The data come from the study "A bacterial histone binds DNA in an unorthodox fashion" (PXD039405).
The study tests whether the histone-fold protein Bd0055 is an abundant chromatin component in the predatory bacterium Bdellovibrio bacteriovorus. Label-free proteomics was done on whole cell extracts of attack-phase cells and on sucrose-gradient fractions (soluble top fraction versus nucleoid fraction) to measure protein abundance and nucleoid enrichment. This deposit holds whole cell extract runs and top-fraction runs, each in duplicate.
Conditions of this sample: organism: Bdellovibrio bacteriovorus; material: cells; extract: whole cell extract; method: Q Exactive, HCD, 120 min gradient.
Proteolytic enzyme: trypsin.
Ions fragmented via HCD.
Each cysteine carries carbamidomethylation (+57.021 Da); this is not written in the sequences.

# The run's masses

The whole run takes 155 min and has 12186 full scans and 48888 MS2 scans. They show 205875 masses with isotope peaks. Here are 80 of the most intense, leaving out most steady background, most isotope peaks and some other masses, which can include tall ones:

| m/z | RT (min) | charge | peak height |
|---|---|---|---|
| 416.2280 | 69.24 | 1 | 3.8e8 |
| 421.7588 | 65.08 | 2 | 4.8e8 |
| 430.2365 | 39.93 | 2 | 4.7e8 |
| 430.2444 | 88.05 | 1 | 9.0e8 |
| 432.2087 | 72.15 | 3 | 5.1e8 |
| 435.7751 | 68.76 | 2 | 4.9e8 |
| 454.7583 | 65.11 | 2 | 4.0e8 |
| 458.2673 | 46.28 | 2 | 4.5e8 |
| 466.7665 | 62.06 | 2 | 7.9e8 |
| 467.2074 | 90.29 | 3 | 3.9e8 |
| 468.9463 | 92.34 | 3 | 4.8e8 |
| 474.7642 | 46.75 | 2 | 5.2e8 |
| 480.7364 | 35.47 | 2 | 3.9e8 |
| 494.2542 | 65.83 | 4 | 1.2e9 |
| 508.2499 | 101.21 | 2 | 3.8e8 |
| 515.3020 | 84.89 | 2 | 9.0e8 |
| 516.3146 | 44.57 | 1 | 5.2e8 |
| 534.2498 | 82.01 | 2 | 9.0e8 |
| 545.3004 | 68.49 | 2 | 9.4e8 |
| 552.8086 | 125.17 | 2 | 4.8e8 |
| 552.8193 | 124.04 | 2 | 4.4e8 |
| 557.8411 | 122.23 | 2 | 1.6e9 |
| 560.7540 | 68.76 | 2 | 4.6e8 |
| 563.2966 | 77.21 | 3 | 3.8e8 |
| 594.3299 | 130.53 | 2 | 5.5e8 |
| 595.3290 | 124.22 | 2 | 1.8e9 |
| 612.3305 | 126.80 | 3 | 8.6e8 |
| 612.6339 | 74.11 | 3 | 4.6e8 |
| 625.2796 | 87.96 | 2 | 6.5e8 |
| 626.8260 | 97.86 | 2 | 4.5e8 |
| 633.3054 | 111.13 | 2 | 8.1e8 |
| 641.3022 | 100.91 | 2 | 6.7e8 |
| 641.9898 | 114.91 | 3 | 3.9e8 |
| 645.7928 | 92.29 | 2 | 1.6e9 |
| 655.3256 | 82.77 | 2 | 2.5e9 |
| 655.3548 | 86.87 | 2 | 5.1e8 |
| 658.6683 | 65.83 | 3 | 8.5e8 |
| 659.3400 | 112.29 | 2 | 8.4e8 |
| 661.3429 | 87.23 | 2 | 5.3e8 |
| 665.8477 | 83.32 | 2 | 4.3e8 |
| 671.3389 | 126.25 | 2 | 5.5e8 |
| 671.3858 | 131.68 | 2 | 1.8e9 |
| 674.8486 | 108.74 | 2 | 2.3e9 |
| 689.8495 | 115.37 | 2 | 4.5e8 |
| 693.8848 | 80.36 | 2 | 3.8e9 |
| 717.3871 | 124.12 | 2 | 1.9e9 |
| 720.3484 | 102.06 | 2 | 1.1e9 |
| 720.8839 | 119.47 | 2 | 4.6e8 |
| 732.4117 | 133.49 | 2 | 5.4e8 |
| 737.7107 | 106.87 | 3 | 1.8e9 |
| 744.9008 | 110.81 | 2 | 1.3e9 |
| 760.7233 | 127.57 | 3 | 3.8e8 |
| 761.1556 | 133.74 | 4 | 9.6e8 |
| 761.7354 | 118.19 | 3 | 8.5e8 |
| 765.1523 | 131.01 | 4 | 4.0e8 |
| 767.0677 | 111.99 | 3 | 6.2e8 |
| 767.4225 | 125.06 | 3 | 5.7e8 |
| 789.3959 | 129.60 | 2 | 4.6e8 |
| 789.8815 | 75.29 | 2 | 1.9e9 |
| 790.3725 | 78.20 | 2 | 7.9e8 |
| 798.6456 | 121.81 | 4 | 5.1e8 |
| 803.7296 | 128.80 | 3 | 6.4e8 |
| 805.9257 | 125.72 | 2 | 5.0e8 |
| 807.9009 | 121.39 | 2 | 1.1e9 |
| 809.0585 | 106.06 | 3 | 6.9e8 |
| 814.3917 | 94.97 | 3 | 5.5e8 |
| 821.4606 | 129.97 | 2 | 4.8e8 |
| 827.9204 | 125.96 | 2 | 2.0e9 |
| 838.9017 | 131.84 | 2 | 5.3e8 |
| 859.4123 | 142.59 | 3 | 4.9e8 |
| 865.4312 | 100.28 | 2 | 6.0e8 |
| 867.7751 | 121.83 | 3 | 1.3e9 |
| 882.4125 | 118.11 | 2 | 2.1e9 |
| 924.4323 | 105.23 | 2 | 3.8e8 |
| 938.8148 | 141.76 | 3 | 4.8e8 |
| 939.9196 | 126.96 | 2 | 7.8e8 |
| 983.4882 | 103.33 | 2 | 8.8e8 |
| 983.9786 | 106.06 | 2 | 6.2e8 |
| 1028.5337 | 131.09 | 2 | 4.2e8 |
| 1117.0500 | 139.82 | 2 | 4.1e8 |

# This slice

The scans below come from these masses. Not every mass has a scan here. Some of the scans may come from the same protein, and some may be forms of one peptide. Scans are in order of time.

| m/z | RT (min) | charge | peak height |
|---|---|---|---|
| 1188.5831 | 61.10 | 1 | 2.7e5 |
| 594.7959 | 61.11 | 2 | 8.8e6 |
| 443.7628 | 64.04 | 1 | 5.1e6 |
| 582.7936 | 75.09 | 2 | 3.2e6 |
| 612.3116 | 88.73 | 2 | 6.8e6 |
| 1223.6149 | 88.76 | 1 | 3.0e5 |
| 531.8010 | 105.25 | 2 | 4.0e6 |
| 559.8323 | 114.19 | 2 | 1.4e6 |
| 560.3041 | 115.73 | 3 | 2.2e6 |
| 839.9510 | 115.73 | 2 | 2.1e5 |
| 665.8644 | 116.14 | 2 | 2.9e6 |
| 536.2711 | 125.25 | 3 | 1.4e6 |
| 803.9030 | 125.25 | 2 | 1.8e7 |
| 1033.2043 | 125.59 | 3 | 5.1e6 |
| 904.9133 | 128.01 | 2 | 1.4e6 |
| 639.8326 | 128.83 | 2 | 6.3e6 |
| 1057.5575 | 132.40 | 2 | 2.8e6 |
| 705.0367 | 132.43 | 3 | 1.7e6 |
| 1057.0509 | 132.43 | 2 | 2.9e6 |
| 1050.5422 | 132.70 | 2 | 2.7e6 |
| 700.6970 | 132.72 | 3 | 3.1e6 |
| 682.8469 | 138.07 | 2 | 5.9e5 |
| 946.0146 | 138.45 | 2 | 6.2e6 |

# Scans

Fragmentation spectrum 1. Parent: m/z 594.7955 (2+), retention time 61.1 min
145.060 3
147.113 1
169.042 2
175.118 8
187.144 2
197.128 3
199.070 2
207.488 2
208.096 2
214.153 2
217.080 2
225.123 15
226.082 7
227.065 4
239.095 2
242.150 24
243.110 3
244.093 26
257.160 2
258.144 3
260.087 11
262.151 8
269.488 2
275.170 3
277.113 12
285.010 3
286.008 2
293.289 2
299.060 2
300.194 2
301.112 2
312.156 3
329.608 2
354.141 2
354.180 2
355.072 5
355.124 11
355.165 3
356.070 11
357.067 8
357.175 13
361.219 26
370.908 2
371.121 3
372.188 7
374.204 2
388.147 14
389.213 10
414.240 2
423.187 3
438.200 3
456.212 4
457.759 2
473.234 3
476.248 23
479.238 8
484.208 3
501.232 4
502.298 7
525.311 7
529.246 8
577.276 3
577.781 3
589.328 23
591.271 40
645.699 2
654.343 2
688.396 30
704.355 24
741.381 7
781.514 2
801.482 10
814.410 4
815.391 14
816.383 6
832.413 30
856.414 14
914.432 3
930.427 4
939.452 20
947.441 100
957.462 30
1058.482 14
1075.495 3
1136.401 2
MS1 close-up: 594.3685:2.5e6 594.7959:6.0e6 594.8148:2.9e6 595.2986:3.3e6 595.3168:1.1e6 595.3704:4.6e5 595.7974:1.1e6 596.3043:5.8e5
Peaks accounted for:
175.12: y1
262.15: y2
361.22: y3
476.25: y4
591.27: y5
704.36: y6
832.41: y7
947.44: y8
1075.50: y9
242.15: b2
357.18: b3
814.41: y7-H2O
815.39: y7-NH3
1058.48: y9-NH3
529.25: y9-H2O^2+
225.12: b2-NH3
214.15: a2
244.09: internal QD
Shortlist:
- LQDQIDDVSR, probability 90%
- LQDQLDDVSR, probability 10%
The I/L forms fit the peaks equally well.
Source protein: Type II secretion system protein J (Bd1588, Q6MMN8)

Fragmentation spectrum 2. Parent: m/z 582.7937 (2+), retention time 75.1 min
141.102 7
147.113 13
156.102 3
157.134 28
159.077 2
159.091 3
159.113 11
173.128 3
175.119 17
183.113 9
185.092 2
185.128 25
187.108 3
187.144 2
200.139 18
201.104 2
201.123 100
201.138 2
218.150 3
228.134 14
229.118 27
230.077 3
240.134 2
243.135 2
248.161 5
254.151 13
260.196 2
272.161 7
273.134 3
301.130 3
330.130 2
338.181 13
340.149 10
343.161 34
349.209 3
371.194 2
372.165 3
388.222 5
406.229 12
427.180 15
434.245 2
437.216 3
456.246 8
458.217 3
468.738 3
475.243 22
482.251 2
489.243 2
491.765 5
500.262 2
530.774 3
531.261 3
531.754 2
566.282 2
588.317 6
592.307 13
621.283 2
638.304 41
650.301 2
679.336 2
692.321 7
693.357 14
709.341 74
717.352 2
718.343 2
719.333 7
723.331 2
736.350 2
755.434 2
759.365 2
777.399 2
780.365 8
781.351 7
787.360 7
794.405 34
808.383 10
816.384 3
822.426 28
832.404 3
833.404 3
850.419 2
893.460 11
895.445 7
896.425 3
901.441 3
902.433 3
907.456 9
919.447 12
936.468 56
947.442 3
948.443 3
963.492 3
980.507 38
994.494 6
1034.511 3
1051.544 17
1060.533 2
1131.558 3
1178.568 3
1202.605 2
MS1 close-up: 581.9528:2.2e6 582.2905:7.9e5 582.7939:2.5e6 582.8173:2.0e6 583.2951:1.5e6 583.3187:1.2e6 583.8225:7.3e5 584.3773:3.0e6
Peaks accounted for:
175.12: y1
338.18: y2
475.24: y3
638.30: y4
709.34: y5
822.43: y6
936.47: y7
468.74: y7^2+
229.12: b2
343.16: b3
456.25: b4
458.22: y3-NH3
621.28: y4-NH3
692.32: y5-NH3
919.45: y7-NH3
201.12: a2
200.14: internal IN-CO
228.13: internal IN
273.13: internal YH-CO
301.13: internal YH
372.17: internal AYH
Shortlist:
- DINLAYHYR, probability 90%
- DLNLAYHYR, probability 10%
The I/L forms fit the peaks equally well.
Source protein: Type II secretion system protein J (Bd1588, Q6MMN8)
Likely interfering peptide: IASVTTWGTTK, charge 2, m/z 582.82; its peaks: y1 147.11, b2 185.13, y2 248.16, b3 272.16, y3 349.21, y4 406.23, y5 592.31, y6 693.36, y7 794.41, y9 980.51, y10 1051.54

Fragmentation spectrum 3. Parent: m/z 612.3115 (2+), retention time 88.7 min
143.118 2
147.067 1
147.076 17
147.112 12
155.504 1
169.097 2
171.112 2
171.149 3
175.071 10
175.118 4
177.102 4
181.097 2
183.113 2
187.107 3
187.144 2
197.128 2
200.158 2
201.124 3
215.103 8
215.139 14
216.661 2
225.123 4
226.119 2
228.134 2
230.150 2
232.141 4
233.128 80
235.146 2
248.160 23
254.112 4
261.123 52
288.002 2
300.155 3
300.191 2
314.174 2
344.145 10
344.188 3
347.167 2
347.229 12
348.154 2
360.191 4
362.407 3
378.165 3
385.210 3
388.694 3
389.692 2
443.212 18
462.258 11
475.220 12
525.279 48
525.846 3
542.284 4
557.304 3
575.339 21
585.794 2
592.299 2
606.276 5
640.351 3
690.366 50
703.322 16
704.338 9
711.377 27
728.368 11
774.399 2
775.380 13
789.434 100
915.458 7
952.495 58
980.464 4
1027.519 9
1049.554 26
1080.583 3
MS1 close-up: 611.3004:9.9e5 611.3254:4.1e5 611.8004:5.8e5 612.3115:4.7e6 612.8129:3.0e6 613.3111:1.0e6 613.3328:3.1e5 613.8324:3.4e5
Peaks accounted for:
147.11: y1
248.16: y2
347.23: y3
462.26: y4
575.34: y5
690.37: y6
789.43: y7
952.50: y8
1049.55: y9
525.28: y9^2+
175.07: b2
230.15: y2-H2O
254.11: b3-H2O
147.08: a2
183.11: internal VT-H2O
187.11: internal VD-CO
201.12: internal VT
215.10: internal VD
233.13: internal PY-CO
261.12: internal PY
344.15: internal DLD
348.15: internal SPY
360.19: internal PYV
378.17: internal YVD
443.21: internal VDLD
475.22: internal PYVD
Shortlist:
- SSPYVDLDVTK, probability 99%
Source protein: Type II secretion system protein J (Bd1588, Q6MMN8)

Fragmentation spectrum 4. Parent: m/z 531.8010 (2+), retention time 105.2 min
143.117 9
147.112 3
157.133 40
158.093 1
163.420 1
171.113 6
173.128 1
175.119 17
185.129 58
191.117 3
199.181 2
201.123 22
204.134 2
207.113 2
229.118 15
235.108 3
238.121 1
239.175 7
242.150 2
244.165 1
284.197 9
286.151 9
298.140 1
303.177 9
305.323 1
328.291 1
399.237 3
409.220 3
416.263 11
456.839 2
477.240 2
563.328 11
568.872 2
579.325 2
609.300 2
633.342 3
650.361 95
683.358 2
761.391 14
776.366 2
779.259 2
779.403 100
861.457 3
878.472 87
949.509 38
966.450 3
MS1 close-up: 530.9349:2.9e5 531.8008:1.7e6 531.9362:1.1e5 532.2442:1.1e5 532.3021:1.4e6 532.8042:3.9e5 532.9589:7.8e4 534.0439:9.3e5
Peaks accounted for:
175.12: y1
303.18: y2
416.26: y3
563.33: y4
650.36: y5
779.40: y6
878.47: y7
949.51: y8
185.13: b2
284.20: b3
158.09: y1-NH3
286.15: y2-NH3
399.24: y3-NH3
761.39: y6-H2O
157.13: a2
143.12: internal AV-CO
171.11: internal AV
201.12: internal VE-CO
207.11: internal SF-CO
229.12: internal VE
235.11: internal SF
242.15: internal LQ
Shortlist:
- LAVESFLQR, probability 99%
Source protein: Hydantoin utilization protein (hyuA, Q6MP10)

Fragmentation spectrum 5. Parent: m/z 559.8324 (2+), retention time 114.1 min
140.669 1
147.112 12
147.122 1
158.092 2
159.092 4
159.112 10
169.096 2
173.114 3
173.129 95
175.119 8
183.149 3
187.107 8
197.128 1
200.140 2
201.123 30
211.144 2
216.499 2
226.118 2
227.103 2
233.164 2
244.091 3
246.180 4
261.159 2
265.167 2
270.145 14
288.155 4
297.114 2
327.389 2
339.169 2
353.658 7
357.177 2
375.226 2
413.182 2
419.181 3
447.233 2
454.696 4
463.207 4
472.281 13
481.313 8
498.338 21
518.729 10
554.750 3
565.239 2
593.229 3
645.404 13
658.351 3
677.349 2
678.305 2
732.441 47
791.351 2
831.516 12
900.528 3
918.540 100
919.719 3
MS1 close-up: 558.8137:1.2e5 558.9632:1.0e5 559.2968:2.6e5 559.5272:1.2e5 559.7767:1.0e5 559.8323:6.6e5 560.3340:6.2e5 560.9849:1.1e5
Peaks accounted for:
175.12: y1
498.34: y4
645.40: y5
732.44: y6
831.52: y7
918.54: y8
201.12: b2
288.16: b3
158.09: y1-NH3
481.31: y4-NH3
900.53: y8-H2O
270.15: b3-H2O
173.13: a2
159.11: internal VS-CO
169.10: internal VS-H2O
183.15: internal PI-CO
187.11: internal VS
211.14: internal PI
Shortlist:
- TVSVSFPIIR, probability 99%
Source protein: Uncharacterized protein (Bd3433, Q6MHV2)

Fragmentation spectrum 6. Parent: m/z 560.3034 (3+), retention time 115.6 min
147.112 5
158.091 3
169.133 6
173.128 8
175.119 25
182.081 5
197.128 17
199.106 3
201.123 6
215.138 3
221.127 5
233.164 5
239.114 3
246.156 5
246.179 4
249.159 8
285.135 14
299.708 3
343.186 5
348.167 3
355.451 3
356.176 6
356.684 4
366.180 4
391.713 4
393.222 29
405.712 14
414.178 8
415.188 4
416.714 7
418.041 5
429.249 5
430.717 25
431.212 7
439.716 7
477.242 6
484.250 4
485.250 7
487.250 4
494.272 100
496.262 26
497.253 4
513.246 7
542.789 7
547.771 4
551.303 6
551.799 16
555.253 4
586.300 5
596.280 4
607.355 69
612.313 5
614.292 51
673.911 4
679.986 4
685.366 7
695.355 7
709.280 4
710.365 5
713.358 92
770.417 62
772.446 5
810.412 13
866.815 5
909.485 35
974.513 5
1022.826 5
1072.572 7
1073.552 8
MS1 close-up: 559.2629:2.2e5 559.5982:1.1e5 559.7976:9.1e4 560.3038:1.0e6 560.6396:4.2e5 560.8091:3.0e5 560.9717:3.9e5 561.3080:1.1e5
Peaks accounted for:
175.12: y1
246.16: y2
393.22: y3
494.27: y4
607.36: y5
770.42: y6
201.12: b2
485.25: b4
614.29: b5
713.36: b6
810.41: b7
405.71: b7^2+
909.49: b8
158.09: y1-NH3
477.24: y4-NH3
596.28: b5-H2O
695.36: b6-H2O
173.13: a2
586.30: a5
685.37: a6
169.13: internal VP-CO
197.13: internal VP
215.14: internal LT
285.14: internal FH
414.18: internal FHE
513.25: internal VFHE
Shortlist:
- TVFHEVPVYLTFAR, probability 99%
Source protein: Uncharacterized protein (Bd3433, Q6MHV2)

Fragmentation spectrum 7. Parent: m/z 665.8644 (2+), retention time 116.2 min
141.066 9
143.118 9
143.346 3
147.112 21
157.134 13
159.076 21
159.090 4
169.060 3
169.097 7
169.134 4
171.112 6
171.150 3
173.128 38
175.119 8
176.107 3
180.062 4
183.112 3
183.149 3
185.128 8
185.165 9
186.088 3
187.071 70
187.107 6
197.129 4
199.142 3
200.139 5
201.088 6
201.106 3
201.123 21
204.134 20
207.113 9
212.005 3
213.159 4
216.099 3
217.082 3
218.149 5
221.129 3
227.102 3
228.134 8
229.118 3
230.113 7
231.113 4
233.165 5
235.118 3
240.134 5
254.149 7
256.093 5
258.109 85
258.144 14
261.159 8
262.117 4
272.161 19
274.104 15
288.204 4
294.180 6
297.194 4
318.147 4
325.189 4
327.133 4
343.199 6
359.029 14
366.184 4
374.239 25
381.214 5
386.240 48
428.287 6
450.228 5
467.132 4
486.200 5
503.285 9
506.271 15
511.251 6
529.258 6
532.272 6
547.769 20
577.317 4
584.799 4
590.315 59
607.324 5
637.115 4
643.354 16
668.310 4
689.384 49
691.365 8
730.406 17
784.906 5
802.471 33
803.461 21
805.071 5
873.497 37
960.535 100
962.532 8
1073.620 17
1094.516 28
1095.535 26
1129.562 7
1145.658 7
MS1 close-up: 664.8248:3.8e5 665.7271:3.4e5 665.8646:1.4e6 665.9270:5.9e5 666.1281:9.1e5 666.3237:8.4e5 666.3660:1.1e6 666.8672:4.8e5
Peaks accounted for:
147.11: y1
204.13: y2
374.24: y4
503.29: y5
590.32: y6
689.38: y7
802.47: y8
873.50: y9
960.54: y10
1073.62: y11
187.07: b2
258.11: b3
529.26: b6
187.11: y2-NH3
169.06: b2-H2O
511.25: b6-H2O
159.08: a2
230.11: a3
143.12: internal GL-CO
157.13: internal AL-CO
171.11: internal GL
173.13: internal LS-CO
183.11: internal LS-H2O
185.13: internal AL
185.17: internal LV-CO
201.09: internal EA
201.12: internal LS
213.16: internal LV
217.08: internal SE
228.13: internal GLG
254.15: internal ALS-H2O
256.09: internal SEG-H2O
272.16: internal ALS
274.10: internal SEG
343.20: internal ALSA
Shortlist:
- GEALSALVSEGLGK, probability 99%
Source protein: Lipoprotein releasing system transmembrane protein (Bd1774, Q6MM69)

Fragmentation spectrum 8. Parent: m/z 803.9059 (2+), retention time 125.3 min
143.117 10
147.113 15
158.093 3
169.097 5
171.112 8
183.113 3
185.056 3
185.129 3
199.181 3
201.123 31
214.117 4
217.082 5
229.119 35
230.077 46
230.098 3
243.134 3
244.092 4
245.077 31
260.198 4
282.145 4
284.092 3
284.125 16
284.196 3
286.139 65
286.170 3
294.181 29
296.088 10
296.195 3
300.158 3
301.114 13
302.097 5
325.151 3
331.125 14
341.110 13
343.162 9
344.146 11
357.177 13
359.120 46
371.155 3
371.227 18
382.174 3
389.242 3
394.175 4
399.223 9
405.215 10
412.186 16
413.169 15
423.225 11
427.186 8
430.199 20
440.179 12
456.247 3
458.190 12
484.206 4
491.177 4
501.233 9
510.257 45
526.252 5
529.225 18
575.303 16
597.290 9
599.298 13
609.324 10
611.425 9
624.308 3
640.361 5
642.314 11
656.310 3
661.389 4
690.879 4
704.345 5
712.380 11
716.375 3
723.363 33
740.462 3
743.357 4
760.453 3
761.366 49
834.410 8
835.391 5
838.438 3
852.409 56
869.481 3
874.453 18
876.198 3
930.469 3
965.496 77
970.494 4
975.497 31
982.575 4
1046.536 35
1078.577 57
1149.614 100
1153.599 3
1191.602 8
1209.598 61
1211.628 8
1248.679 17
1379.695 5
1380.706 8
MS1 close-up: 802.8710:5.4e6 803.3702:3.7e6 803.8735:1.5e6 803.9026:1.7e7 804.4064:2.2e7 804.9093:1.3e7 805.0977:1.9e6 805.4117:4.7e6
Peaks accounted for:
147.11: y1
294.18: y2
423.23: y3
510.26: y4
609.32: y5
723.36: y6
852.41: y7
965.50: y8
1078.58: y9
1149.61: y10
1248.68: y11
230.08: b3
359.12: b4
458.19: b5
529.23: b6
642.31: b7
405.22: y3-H2O
835.39: y7-NH3
341.11: b4-H2O
440.18: b5-H2O
331.13: a4
501.23: a6
143.12: internal VA-CO
171.11: internal VA
185.13: internal AL
201.12: internal EV-CO
214.12: internal NV
217.08: internal SE
229.12: internal EV
243.13: internal LE
244.09: internal EN
245.08: internal DE
282.15: internal EVA-H2O
284.20: internal VAL
300.16: internal EVA
302.10: internal GDE
325.15: internal ENV-H2O
343.16: internal ENV
344.15: internal DEV
357.18: internal LEN
456.25: internal LENV
Shortlist:
- GGDEVALLENVSEFK, probability 99%
Source protein: Type II secretion system protein J (Bd1588, Q6MMN8)

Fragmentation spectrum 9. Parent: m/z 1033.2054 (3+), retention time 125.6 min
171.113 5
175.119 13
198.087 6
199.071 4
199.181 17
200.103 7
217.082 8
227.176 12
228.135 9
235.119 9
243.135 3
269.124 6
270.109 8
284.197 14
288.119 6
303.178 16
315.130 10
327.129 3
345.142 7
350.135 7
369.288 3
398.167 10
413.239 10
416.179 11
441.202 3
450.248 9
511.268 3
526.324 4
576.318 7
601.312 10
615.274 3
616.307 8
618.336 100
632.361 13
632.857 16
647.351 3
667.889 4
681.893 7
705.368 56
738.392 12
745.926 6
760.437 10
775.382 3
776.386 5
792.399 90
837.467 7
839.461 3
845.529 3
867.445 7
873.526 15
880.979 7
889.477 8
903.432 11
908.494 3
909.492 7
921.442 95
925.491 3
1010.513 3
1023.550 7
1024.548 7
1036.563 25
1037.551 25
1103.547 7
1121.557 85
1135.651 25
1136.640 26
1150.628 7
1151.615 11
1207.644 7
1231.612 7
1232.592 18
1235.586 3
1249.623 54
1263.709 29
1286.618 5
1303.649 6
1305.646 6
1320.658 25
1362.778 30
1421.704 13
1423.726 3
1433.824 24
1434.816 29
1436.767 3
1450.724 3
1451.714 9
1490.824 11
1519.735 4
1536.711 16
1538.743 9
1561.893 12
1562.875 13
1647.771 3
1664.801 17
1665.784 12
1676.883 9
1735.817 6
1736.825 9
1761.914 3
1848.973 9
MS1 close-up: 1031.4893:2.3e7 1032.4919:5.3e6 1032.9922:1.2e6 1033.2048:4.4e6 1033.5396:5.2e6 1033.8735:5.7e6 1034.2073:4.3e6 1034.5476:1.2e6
Peaks accounted for:
175.12: y1
303.18: y2
450.25: y3
618.34: y5
705.37: y6
792.40: y7
921.44: y8
1121.56: y10
1249.62: y11
1320.66: y12
1421.70: y13
1536.71: y14
1664.80: y16
1735.82: y17
227.18: b2
284.20: b3
526.32: b5
760.44: b7
873.53: b8
1135.65: b10
1263.71: b11
632.36: b11^2+
1362.78: b12
681.89: b12^2+
1433.82: b13
1490.82: b14
745.93: b14^2+
1561.89: b15
1676.88: b16
889.48: b17^2+
1848.97: b18
601.31: y5-NH3
775.38: y7-NH3
903.43: y8-H2O
1103.55: y10-H2O
1231.61: y11-H2O
1232.59: y11-NH3
616.31: y11-H2O^2+
1647.77: y16-NH3
1023.55: b20-H2O^2+
199.18: a2
845.53: a8
171.11: internal LG
199.07: internal DT-H2O
200.10: internal AQ
217.08: internal DT
228.14: internal VQ
235.12: internal PH
243.14: internal LE
270.11: internal ADT-H2O
288.12: internal ADT
315.13: internal AGAD
345.14: internal GADT
413.24: internal LGLE
416.18: internal DTAQ
511.27: internal PHLY
738.39: internal PHLYVQ
632.86: b11^2+ M+1
1434.82: b13 M+1
1736.83: y17 M+1
Shortlist:
- ILGLEPHLYVQVAGADTAQSLESSPAFQR, probability 99%
Source protein: Lipoprotein releasing system transmembrane protein (Bd1774, Q6MM69)

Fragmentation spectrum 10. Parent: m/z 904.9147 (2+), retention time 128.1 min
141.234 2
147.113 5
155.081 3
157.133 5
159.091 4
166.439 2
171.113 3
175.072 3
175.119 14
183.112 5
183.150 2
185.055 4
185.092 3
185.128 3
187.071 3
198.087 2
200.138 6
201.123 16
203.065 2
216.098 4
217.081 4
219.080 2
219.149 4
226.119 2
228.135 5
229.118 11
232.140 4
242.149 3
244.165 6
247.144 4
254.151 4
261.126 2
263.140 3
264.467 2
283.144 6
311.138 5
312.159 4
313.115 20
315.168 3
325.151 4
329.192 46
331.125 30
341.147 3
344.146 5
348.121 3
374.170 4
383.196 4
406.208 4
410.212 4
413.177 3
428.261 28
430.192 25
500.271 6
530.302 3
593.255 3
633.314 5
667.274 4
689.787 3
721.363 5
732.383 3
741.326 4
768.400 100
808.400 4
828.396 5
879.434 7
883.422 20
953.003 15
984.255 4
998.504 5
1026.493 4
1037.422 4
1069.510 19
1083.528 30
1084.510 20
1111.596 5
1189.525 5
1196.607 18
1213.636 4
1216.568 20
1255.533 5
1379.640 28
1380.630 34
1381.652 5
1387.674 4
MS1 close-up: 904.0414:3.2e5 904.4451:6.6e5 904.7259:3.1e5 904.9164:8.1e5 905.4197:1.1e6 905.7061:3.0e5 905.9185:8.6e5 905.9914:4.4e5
Peaks accounted for:
175.12: y1
232.14: y2
329.19: y3
428.26: y4
768.40: y7
883.42: y8
1069.51: y9
1216.57: y10
1379.64: y11
203.07: b2
331.13: b3
430.19: b4
593.26: b5
185.06: b2-H2O
313.12: b3-H2O
175.07: a2
155.08: internal PG
198.09: internal SQ-H2O
200.14: internal QV-CO
216.10: internal SQ
226.12: internal PQ
228.14: internal QV
254.15: internal VPG
263.14: internal VY
283.14: internal YF-CO
311.14: internal YF
315.17: internal SQV
341.15: internal DPQ
159.09: W immonium
Shortlist:
- DSQVYFWDPQDVPGR, probability 99%
Source protein: Lipoprotein releasing system transmembrane protein (Bd1774, Q6MM69)
Likely interfering peptide: ISAVEIIGFASPTYQGR, charge 2, m/z 904.98; its peaks: b2 201.12, b5 500.27, y6 721.36, y8 879.43, y9 1026.49, y10 1083.53, y11 1196.61

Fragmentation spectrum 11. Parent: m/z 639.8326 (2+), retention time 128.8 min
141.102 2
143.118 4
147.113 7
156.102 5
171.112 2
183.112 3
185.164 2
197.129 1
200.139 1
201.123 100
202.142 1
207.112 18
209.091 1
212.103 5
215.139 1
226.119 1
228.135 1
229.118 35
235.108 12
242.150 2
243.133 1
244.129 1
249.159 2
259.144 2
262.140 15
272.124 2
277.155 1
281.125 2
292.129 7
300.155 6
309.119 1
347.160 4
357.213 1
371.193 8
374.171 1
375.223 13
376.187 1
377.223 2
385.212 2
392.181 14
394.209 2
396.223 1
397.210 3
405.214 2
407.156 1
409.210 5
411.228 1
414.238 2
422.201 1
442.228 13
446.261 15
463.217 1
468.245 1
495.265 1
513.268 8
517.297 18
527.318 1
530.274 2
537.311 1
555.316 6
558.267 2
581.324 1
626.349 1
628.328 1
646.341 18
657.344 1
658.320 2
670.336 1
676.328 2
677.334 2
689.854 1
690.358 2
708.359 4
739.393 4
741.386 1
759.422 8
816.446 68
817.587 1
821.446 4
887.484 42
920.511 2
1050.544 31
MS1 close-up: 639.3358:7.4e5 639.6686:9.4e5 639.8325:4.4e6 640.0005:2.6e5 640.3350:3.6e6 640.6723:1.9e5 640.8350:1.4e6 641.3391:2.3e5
Peaks accounted for:
147.11: y1
262.14: y2
375.22: y3
446.26: y4
517.30: y5
646.34: y6
759.42: y7
816.45: y8
887.48: y9
1050.54: y10
229.12: b2
392.18: b3
463.22: b4
244.13: y2-H2O
357.21: y3-H2O
628.33: y6-H2O
374.17: b3-H2O
201.12: a2
143.12: internal GL-CO
171.11: internal GL
207.11: internal YA-CO
215.14: internal LE-CO
235.11: internal YA
242.15: internal AGL
243.13: internal LE
249.16: internal IY-CO
272.12: internal EAA
277.16: internal IY
292.13: internal YAG
300.16: internal GLE
371.19: internal AGLE
405.21: internal IYAG
Shortlist:
- DIYAGLEAALDK, probability 99%
Source protein: Hydantoin utilization protein (hyuA, Q6MP10)

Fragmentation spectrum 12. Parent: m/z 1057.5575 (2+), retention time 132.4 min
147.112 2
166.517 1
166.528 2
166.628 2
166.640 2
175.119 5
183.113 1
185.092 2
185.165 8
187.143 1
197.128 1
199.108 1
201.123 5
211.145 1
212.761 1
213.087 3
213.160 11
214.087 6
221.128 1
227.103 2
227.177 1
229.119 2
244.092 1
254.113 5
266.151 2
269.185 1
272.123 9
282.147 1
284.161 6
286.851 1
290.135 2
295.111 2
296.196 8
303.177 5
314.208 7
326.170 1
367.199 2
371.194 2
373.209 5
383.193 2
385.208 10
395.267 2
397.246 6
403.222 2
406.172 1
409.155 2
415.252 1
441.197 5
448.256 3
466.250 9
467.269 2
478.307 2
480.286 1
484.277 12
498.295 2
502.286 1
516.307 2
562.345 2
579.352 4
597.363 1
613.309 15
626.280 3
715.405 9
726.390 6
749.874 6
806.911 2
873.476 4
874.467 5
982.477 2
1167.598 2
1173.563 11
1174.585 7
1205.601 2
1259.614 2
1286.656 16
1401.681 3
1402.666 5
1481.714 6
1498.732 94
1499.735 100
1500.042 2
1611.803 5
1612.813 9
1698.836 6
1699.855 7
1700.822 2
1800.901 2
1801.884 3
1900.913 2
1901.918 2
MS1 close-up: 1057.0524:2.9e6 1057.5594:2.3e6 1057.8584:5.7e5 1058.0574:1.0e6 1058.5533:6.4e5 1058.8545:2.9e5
Peaks accounted for:
175.12: y1
303.18: y2
613.31: y4
726.39: y5
873.48: y6
1173.56: y9
1286.66: y10
1401.68: y11
1498.73: y12
749.87: y12^2+
1611.80: y13
1698.84: y14
1900.91: y16
213.16: b2
314.21: b3
415.25: b4
502.29: b5
1481.71: y12-NH3
296.20: b3-H2O
397.25: b4-H2O
484.28: b5-H2O
597.36: b6-H2O
185.17: a2
183.11: internal VT-H2O
185.09: internal PD-CO
201.12: internal VT
211.15: internal LP
213.09: internal PD
229.12: internal DL
272.12: internal TTS-H2O
290.14: internal TTS
326.17: internal LPD
403.22: internal TTSL
441.20: internal PDLD
626.28: internal PDLDGQ
1499.74: y12 M+1
1612.81: y13 M+1
1901.92: y16 M+1
Shortlist:
- IVTTSLPDLDGQFIFYQR isolated at M+1, probability 99%
Source protein: Lipoprotein releasing system transmembrane protein (Bd1774, Q6MM69)

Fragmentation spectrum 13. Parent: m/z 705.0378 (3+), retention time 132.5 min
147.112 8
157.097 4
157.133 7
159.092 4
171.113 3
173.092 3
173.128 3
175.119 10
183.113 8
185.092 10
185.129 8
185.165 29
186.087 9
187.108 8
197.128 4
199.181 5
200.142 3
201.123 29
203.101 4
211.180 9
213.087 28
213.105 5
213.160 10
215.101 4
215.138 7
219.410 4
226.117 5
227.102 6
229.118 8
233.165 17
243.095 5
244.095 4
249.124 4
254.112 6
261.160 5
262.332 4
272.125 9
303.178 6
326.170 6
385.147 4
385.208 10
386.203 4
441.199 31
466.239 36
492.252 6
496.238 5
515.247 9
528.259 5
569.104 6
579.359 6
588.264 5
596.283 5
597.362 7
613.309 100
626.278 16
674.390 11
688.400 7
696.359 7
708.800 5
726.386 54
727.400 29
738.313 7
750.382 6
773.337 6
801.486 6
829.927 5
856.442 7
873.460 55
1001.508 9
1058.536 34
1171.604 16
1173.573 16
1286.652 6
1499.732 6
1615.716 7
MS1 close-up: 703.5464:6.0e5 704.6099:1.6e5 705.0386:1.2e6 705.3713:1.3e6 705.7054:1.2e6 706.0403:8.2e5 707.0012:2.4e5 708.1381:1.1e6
Peaks accounted for:
175.12: y1
303.18: y2
466.24: y3
613.31: y4
726.39: y5
873.46: y6
1001.51: y7
1058.54: y8
1173.57: y9
1286.65: y10
213.16: b2
596.28: y4-NH3
856.44: y6-NH3
597.36: b6-H2O
185.17: a2
173.13: internal VT-CO
183.11: internal VT-H2O
185.09: internal PD-CO
186.09: internal GQ
201.12: internal VT
203.10: internal TT
213.09: internal PD
229.12: internal DL
233.17: internal FI-CO
261.16: internal FI
326.17: internal LPD
441.20: internal PDLD
626.28: internal PDLDGQ
Shortlist:
- IVTTSLPDLDGQFIFYQR, probability 99%
Source protein: Lipoprotein releasing system transmembrane protein (Bd1774, Q6MM69)

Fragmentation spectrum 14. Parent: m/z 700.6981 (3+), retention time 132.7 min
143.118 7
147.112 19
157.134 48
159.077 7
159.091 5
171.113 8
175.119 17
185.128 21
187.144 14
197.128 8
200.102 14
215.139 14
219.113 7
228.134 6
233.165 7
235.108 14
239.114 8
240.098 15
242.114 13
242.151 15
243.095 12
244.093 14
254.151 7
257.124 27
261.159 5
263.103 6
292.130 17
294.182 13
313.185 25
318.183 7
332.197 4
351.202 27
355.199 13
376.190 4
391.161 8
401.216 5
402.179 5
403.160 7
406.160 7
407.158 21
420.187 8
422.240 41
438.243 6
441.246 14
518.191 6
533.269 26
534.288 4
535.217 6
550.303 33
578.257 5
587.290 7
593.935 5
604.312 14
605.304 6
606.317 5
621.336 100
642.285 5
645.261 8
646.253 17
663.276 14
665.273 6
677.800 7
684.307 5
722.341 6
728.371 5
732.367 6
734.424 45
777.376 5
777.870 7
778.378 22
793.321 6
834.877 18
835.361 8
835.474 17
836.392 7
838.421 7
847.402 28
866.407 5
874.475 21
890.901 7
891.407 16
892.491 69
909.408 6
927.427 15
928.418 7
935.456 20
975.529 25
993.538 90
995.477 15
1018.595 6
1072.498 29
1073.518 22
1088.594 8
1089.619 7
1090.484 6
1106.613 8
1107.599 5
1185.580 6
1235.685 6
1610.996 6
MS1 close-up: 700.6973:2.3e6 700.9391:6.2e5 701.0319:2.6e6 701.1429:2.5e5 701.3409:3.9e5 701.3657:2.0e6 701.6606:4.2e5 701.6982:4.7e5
Peaks accounted for:
147.11: y1
294.18: y2
351.20: y3
422.24: y4
550.30: y5
621.34: y6
734.42: y7
835.47: y8
892.49: y9
993.54: y10
1106.61: y11
185.13: b2
313.19: b3
441.25: b4
604.31: b5
732.37: b6
847.40: b7
533.27: y5-NH3
874.48: y9-H2O
975.53: y10-H2O
1235.69: y12-H2O
587.29: b5-NH3
157.13: a2
159.08: internal TG
187.14: internal LT-CO
197.13: internal LT-H2O
200.10: internal AQ
215.14: internal LT
233.17: internal FL-CO
235.11: internal DF-CO
242.15: internal IQ
244.09: internal QD
257.12: internal QQ
261.16: internal FL
263.10: internal DF
292.13: internal QY
376.19: internal DFL
391.16: internal QDF
407.16: internal YQD
420.19: internal QQY
535.22: internal QYQD
Shortlist:
- AIQQYQDFLTGTLAQAGFK, probability 99%
Source protein: Uncharacterized protein (Bd3433, Q6MHV2)

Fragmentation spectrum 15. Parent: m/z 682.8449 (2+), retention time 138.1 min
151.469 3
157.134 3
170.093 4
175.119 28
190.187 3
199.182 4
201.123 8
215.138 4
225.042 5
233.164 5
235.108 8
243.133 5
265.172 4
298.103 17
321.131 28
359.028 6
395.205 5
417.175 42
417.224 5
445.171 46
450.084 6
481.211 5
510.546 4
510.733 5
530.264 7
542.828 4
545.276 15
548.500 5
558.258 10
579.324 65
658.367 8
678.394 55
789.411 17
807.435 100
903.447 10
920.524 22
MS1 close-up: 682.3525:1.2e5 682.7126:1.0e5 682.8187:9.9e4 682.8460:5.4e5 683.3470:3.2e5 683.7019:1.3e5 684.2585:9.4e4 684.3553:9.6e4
Peaks accounted for:
175.12: y1
579.32: y5
678.39: y6
807.44: y7
920.52: y8
298.10: b3
445.17: b4
558.26: b5
417.18: a4
530.26: a5
215.14: internal IE-CO
235.11: internal YA
243.13: internal IE
Shortlist:
- [Gln->pyro-Glu]-QADFIEVGYALR, probability 99%
Source protein: Type II secretion system protein J (Bd1588, Q6MMN8)

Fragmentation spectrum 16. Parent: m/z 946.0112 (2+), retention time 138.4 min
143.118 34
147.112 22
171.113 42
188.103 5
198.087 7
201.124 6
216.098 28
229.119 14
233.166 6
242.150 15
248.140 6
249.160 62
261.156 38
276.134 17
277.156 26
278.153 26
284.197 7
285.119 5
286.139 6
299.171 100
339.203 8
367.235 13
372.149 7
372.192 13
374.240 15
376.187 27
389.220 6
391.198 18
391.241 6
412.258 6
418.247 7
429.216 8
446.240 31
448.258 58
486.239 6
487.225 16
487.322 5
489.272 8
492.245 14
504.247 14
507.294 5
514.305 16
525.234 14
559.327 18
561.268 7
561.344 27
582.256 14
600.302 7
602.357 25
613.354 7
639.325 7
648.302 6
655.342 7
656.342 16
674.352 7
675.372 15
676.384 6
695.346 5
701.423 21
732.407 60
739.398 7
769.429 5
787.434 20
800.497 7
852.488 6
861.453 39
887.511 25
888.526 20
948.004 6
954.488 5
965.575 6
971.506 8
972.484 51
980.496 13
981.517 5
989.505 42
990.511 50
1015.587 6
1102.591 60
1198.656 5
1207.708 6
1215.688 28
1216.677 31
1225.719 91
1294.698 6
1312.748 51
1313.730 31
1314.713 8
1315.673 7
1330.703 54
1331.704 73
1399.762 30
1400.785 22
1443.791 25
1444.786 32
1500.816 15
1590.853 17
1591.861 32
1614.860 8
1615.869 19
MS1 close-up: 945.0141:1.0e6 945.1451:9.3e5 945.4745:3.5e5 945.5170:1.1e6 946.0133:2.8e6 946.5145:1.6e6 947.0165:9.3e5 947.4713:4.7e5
Peaks accounted for:
147.11: y1
261.16: y3
374.24: y4
487.32: y5
602.36: y6
701.42: y7
800.50: y8
887.51: y9
1015.59: y10
1225.72: y12
613.35: y12^2+
1312.75: y13
1399.76: y14
1500.82: y15
1614.86: y16
277.16: b2
391.20: b3
492.25: b4
1207.71: y12-H2O
561.27: b5-H2O
648.30: b6-H2O
249.16: a2
284.20: internal LLG
339.20: internal PLQ
Shortlist:
- YINTSSPLQSVVDLLGGK, probability 99%
Source protein: Uncharacterized protein (Bd3433, Q6MHV2)
Likely interfering peptide: GLQFLDLIQEGNIGLMK, charge 2, m/z 945.01; its peaks: b2 171.11, y2 278.15, b3 299.17, b4 446.24, y4 448.26, b5 559.33, y5 561.34, b6 674.35, y7 732.41, b7 787.43, y8 861.45, y9 989.51, y10 1102.59, y12 1330.70, y13 1443.79, y14 1590.85

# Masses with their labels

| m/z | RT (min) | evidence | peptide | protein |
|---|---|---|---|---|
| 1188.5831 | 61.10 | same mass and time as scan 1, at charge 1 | LQDQIDDVSR | Type II secretion system protein J (Q6MMN8) |
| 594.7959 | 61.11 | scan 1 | LQDQIDDVSR | Type II secretion system protein J (Q6MMN8) |
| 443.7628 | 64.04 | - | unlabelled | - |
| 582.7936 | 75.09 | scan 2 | DINLAYHYR | Type II secretion system protein J (Q6MMN8) |
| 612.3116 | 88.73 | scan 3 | SSPYVDLDVTK | Type II secretion system protein J (Q6MMN8) |
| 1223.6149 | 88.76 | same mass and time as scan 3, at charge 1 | SSPYVDLDVTK | Type II secretion system protein J (Q6MMN8) |
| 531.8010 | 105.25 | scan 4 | LAVESFLQR | hyuA |
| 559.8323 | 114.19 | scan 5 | TVSVSFPIIR | Uncharacterized protein (Q6MHV2) |
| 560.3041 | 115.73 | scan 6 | TVFHEVPVYLTFAR | Uncharacterized protein (Q6MHV2) |
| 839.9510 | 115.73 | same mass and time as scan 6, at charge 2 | TVFHEVPVYLTFAR | Uncharacterized protein (Q6MHV2) |
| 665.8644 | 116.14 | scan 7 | GEALSALVSEGLGK | Lipoprotein releasing system transmembrane protein (Q6MM69) |
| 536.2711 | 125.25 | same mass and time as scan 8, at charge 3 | GGDEVALLENVSEFK | Type II secretion system protein J (Q6MMN8) |
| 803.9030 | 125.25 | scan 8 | GGDEVALLENVSEFK | Type II secretion system protein J (Q6MMN8) |
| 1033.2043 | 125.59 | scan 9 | ILGLEPHLYVQVAGADTAQSLESSPAFQR | Lipoprotein releasing system transmembrane protein (Q6MM69) |
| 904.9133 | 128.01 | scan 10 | DSQVYFWDPQDVPGR | Lipoprotein releasing system transmembrane protein (Q6MM69) |
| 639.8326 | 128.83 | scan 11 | DIYAGLEAALDK | hyuA |
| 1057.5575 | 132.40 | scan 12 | IVTTSLPDLDGQFIFYQR isolated at M+1 | Lipoprotein releasing system transmembrane protein (Q6MM69) |
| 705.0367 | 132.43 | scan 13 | IVTTSLPDLDGQFIFYQR | Lipoprotein releasing system transmembrane protein (Q6MM69) |
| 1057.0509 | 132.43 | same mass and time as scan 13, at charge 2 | IVTTSLPDLDGQFIFYQR | Lipoprotein releasing system transmembrane protein (Q6MM69) |
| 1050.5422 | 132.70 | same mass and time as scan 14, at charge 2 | AIQQYQDFLTGTLAQAGFK | Uncharacterized protein (Q6MHV2) |
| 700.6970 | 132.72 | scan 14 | AIQQYQDFLTGTLAQAGFK | Uncharacterized protein (Q6MHV2) |
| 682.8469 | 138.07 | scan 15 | [Gln->pyro-Glu]-QADFIEVGYALR | Type II secretion system protein J (Q6MMN8) |
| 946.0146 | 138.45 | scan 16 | YINTSSPLQSVVDLLGGK | Uncharacterized protein (Q6MHV2) |

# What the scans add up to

- Scans 1, 2, 3, 8 and 15: 5 peptides of Type II secretion system protein J (Bd1588, Q6MMN8). These scans cover residues 42-51, 62-70, 154-165 and 184-209 of its 294 residues.
- Scans 4 and 11: 2 peptides of Hydantoin utilization protein (hyuA, Q6MP10). These scans cover residues 201-212 and 392-400 of its 450 residues.
- Scans 5, 6, 14 and 16: 4 peptides of Uncharacterized protein (Bd3433, Q6MHV2). These scans cover residues 39-57, 94-103, 147-164 and 194-207 of its 242 residues.
- Scans 7, 9, 10, 12 and 13: 4 peptides of Lipoprotein releasing system transmembrane protein (Bd1774, Q6MM69). These scans cover residues 56-84, 141-155 and 202-233 of its 416 residues.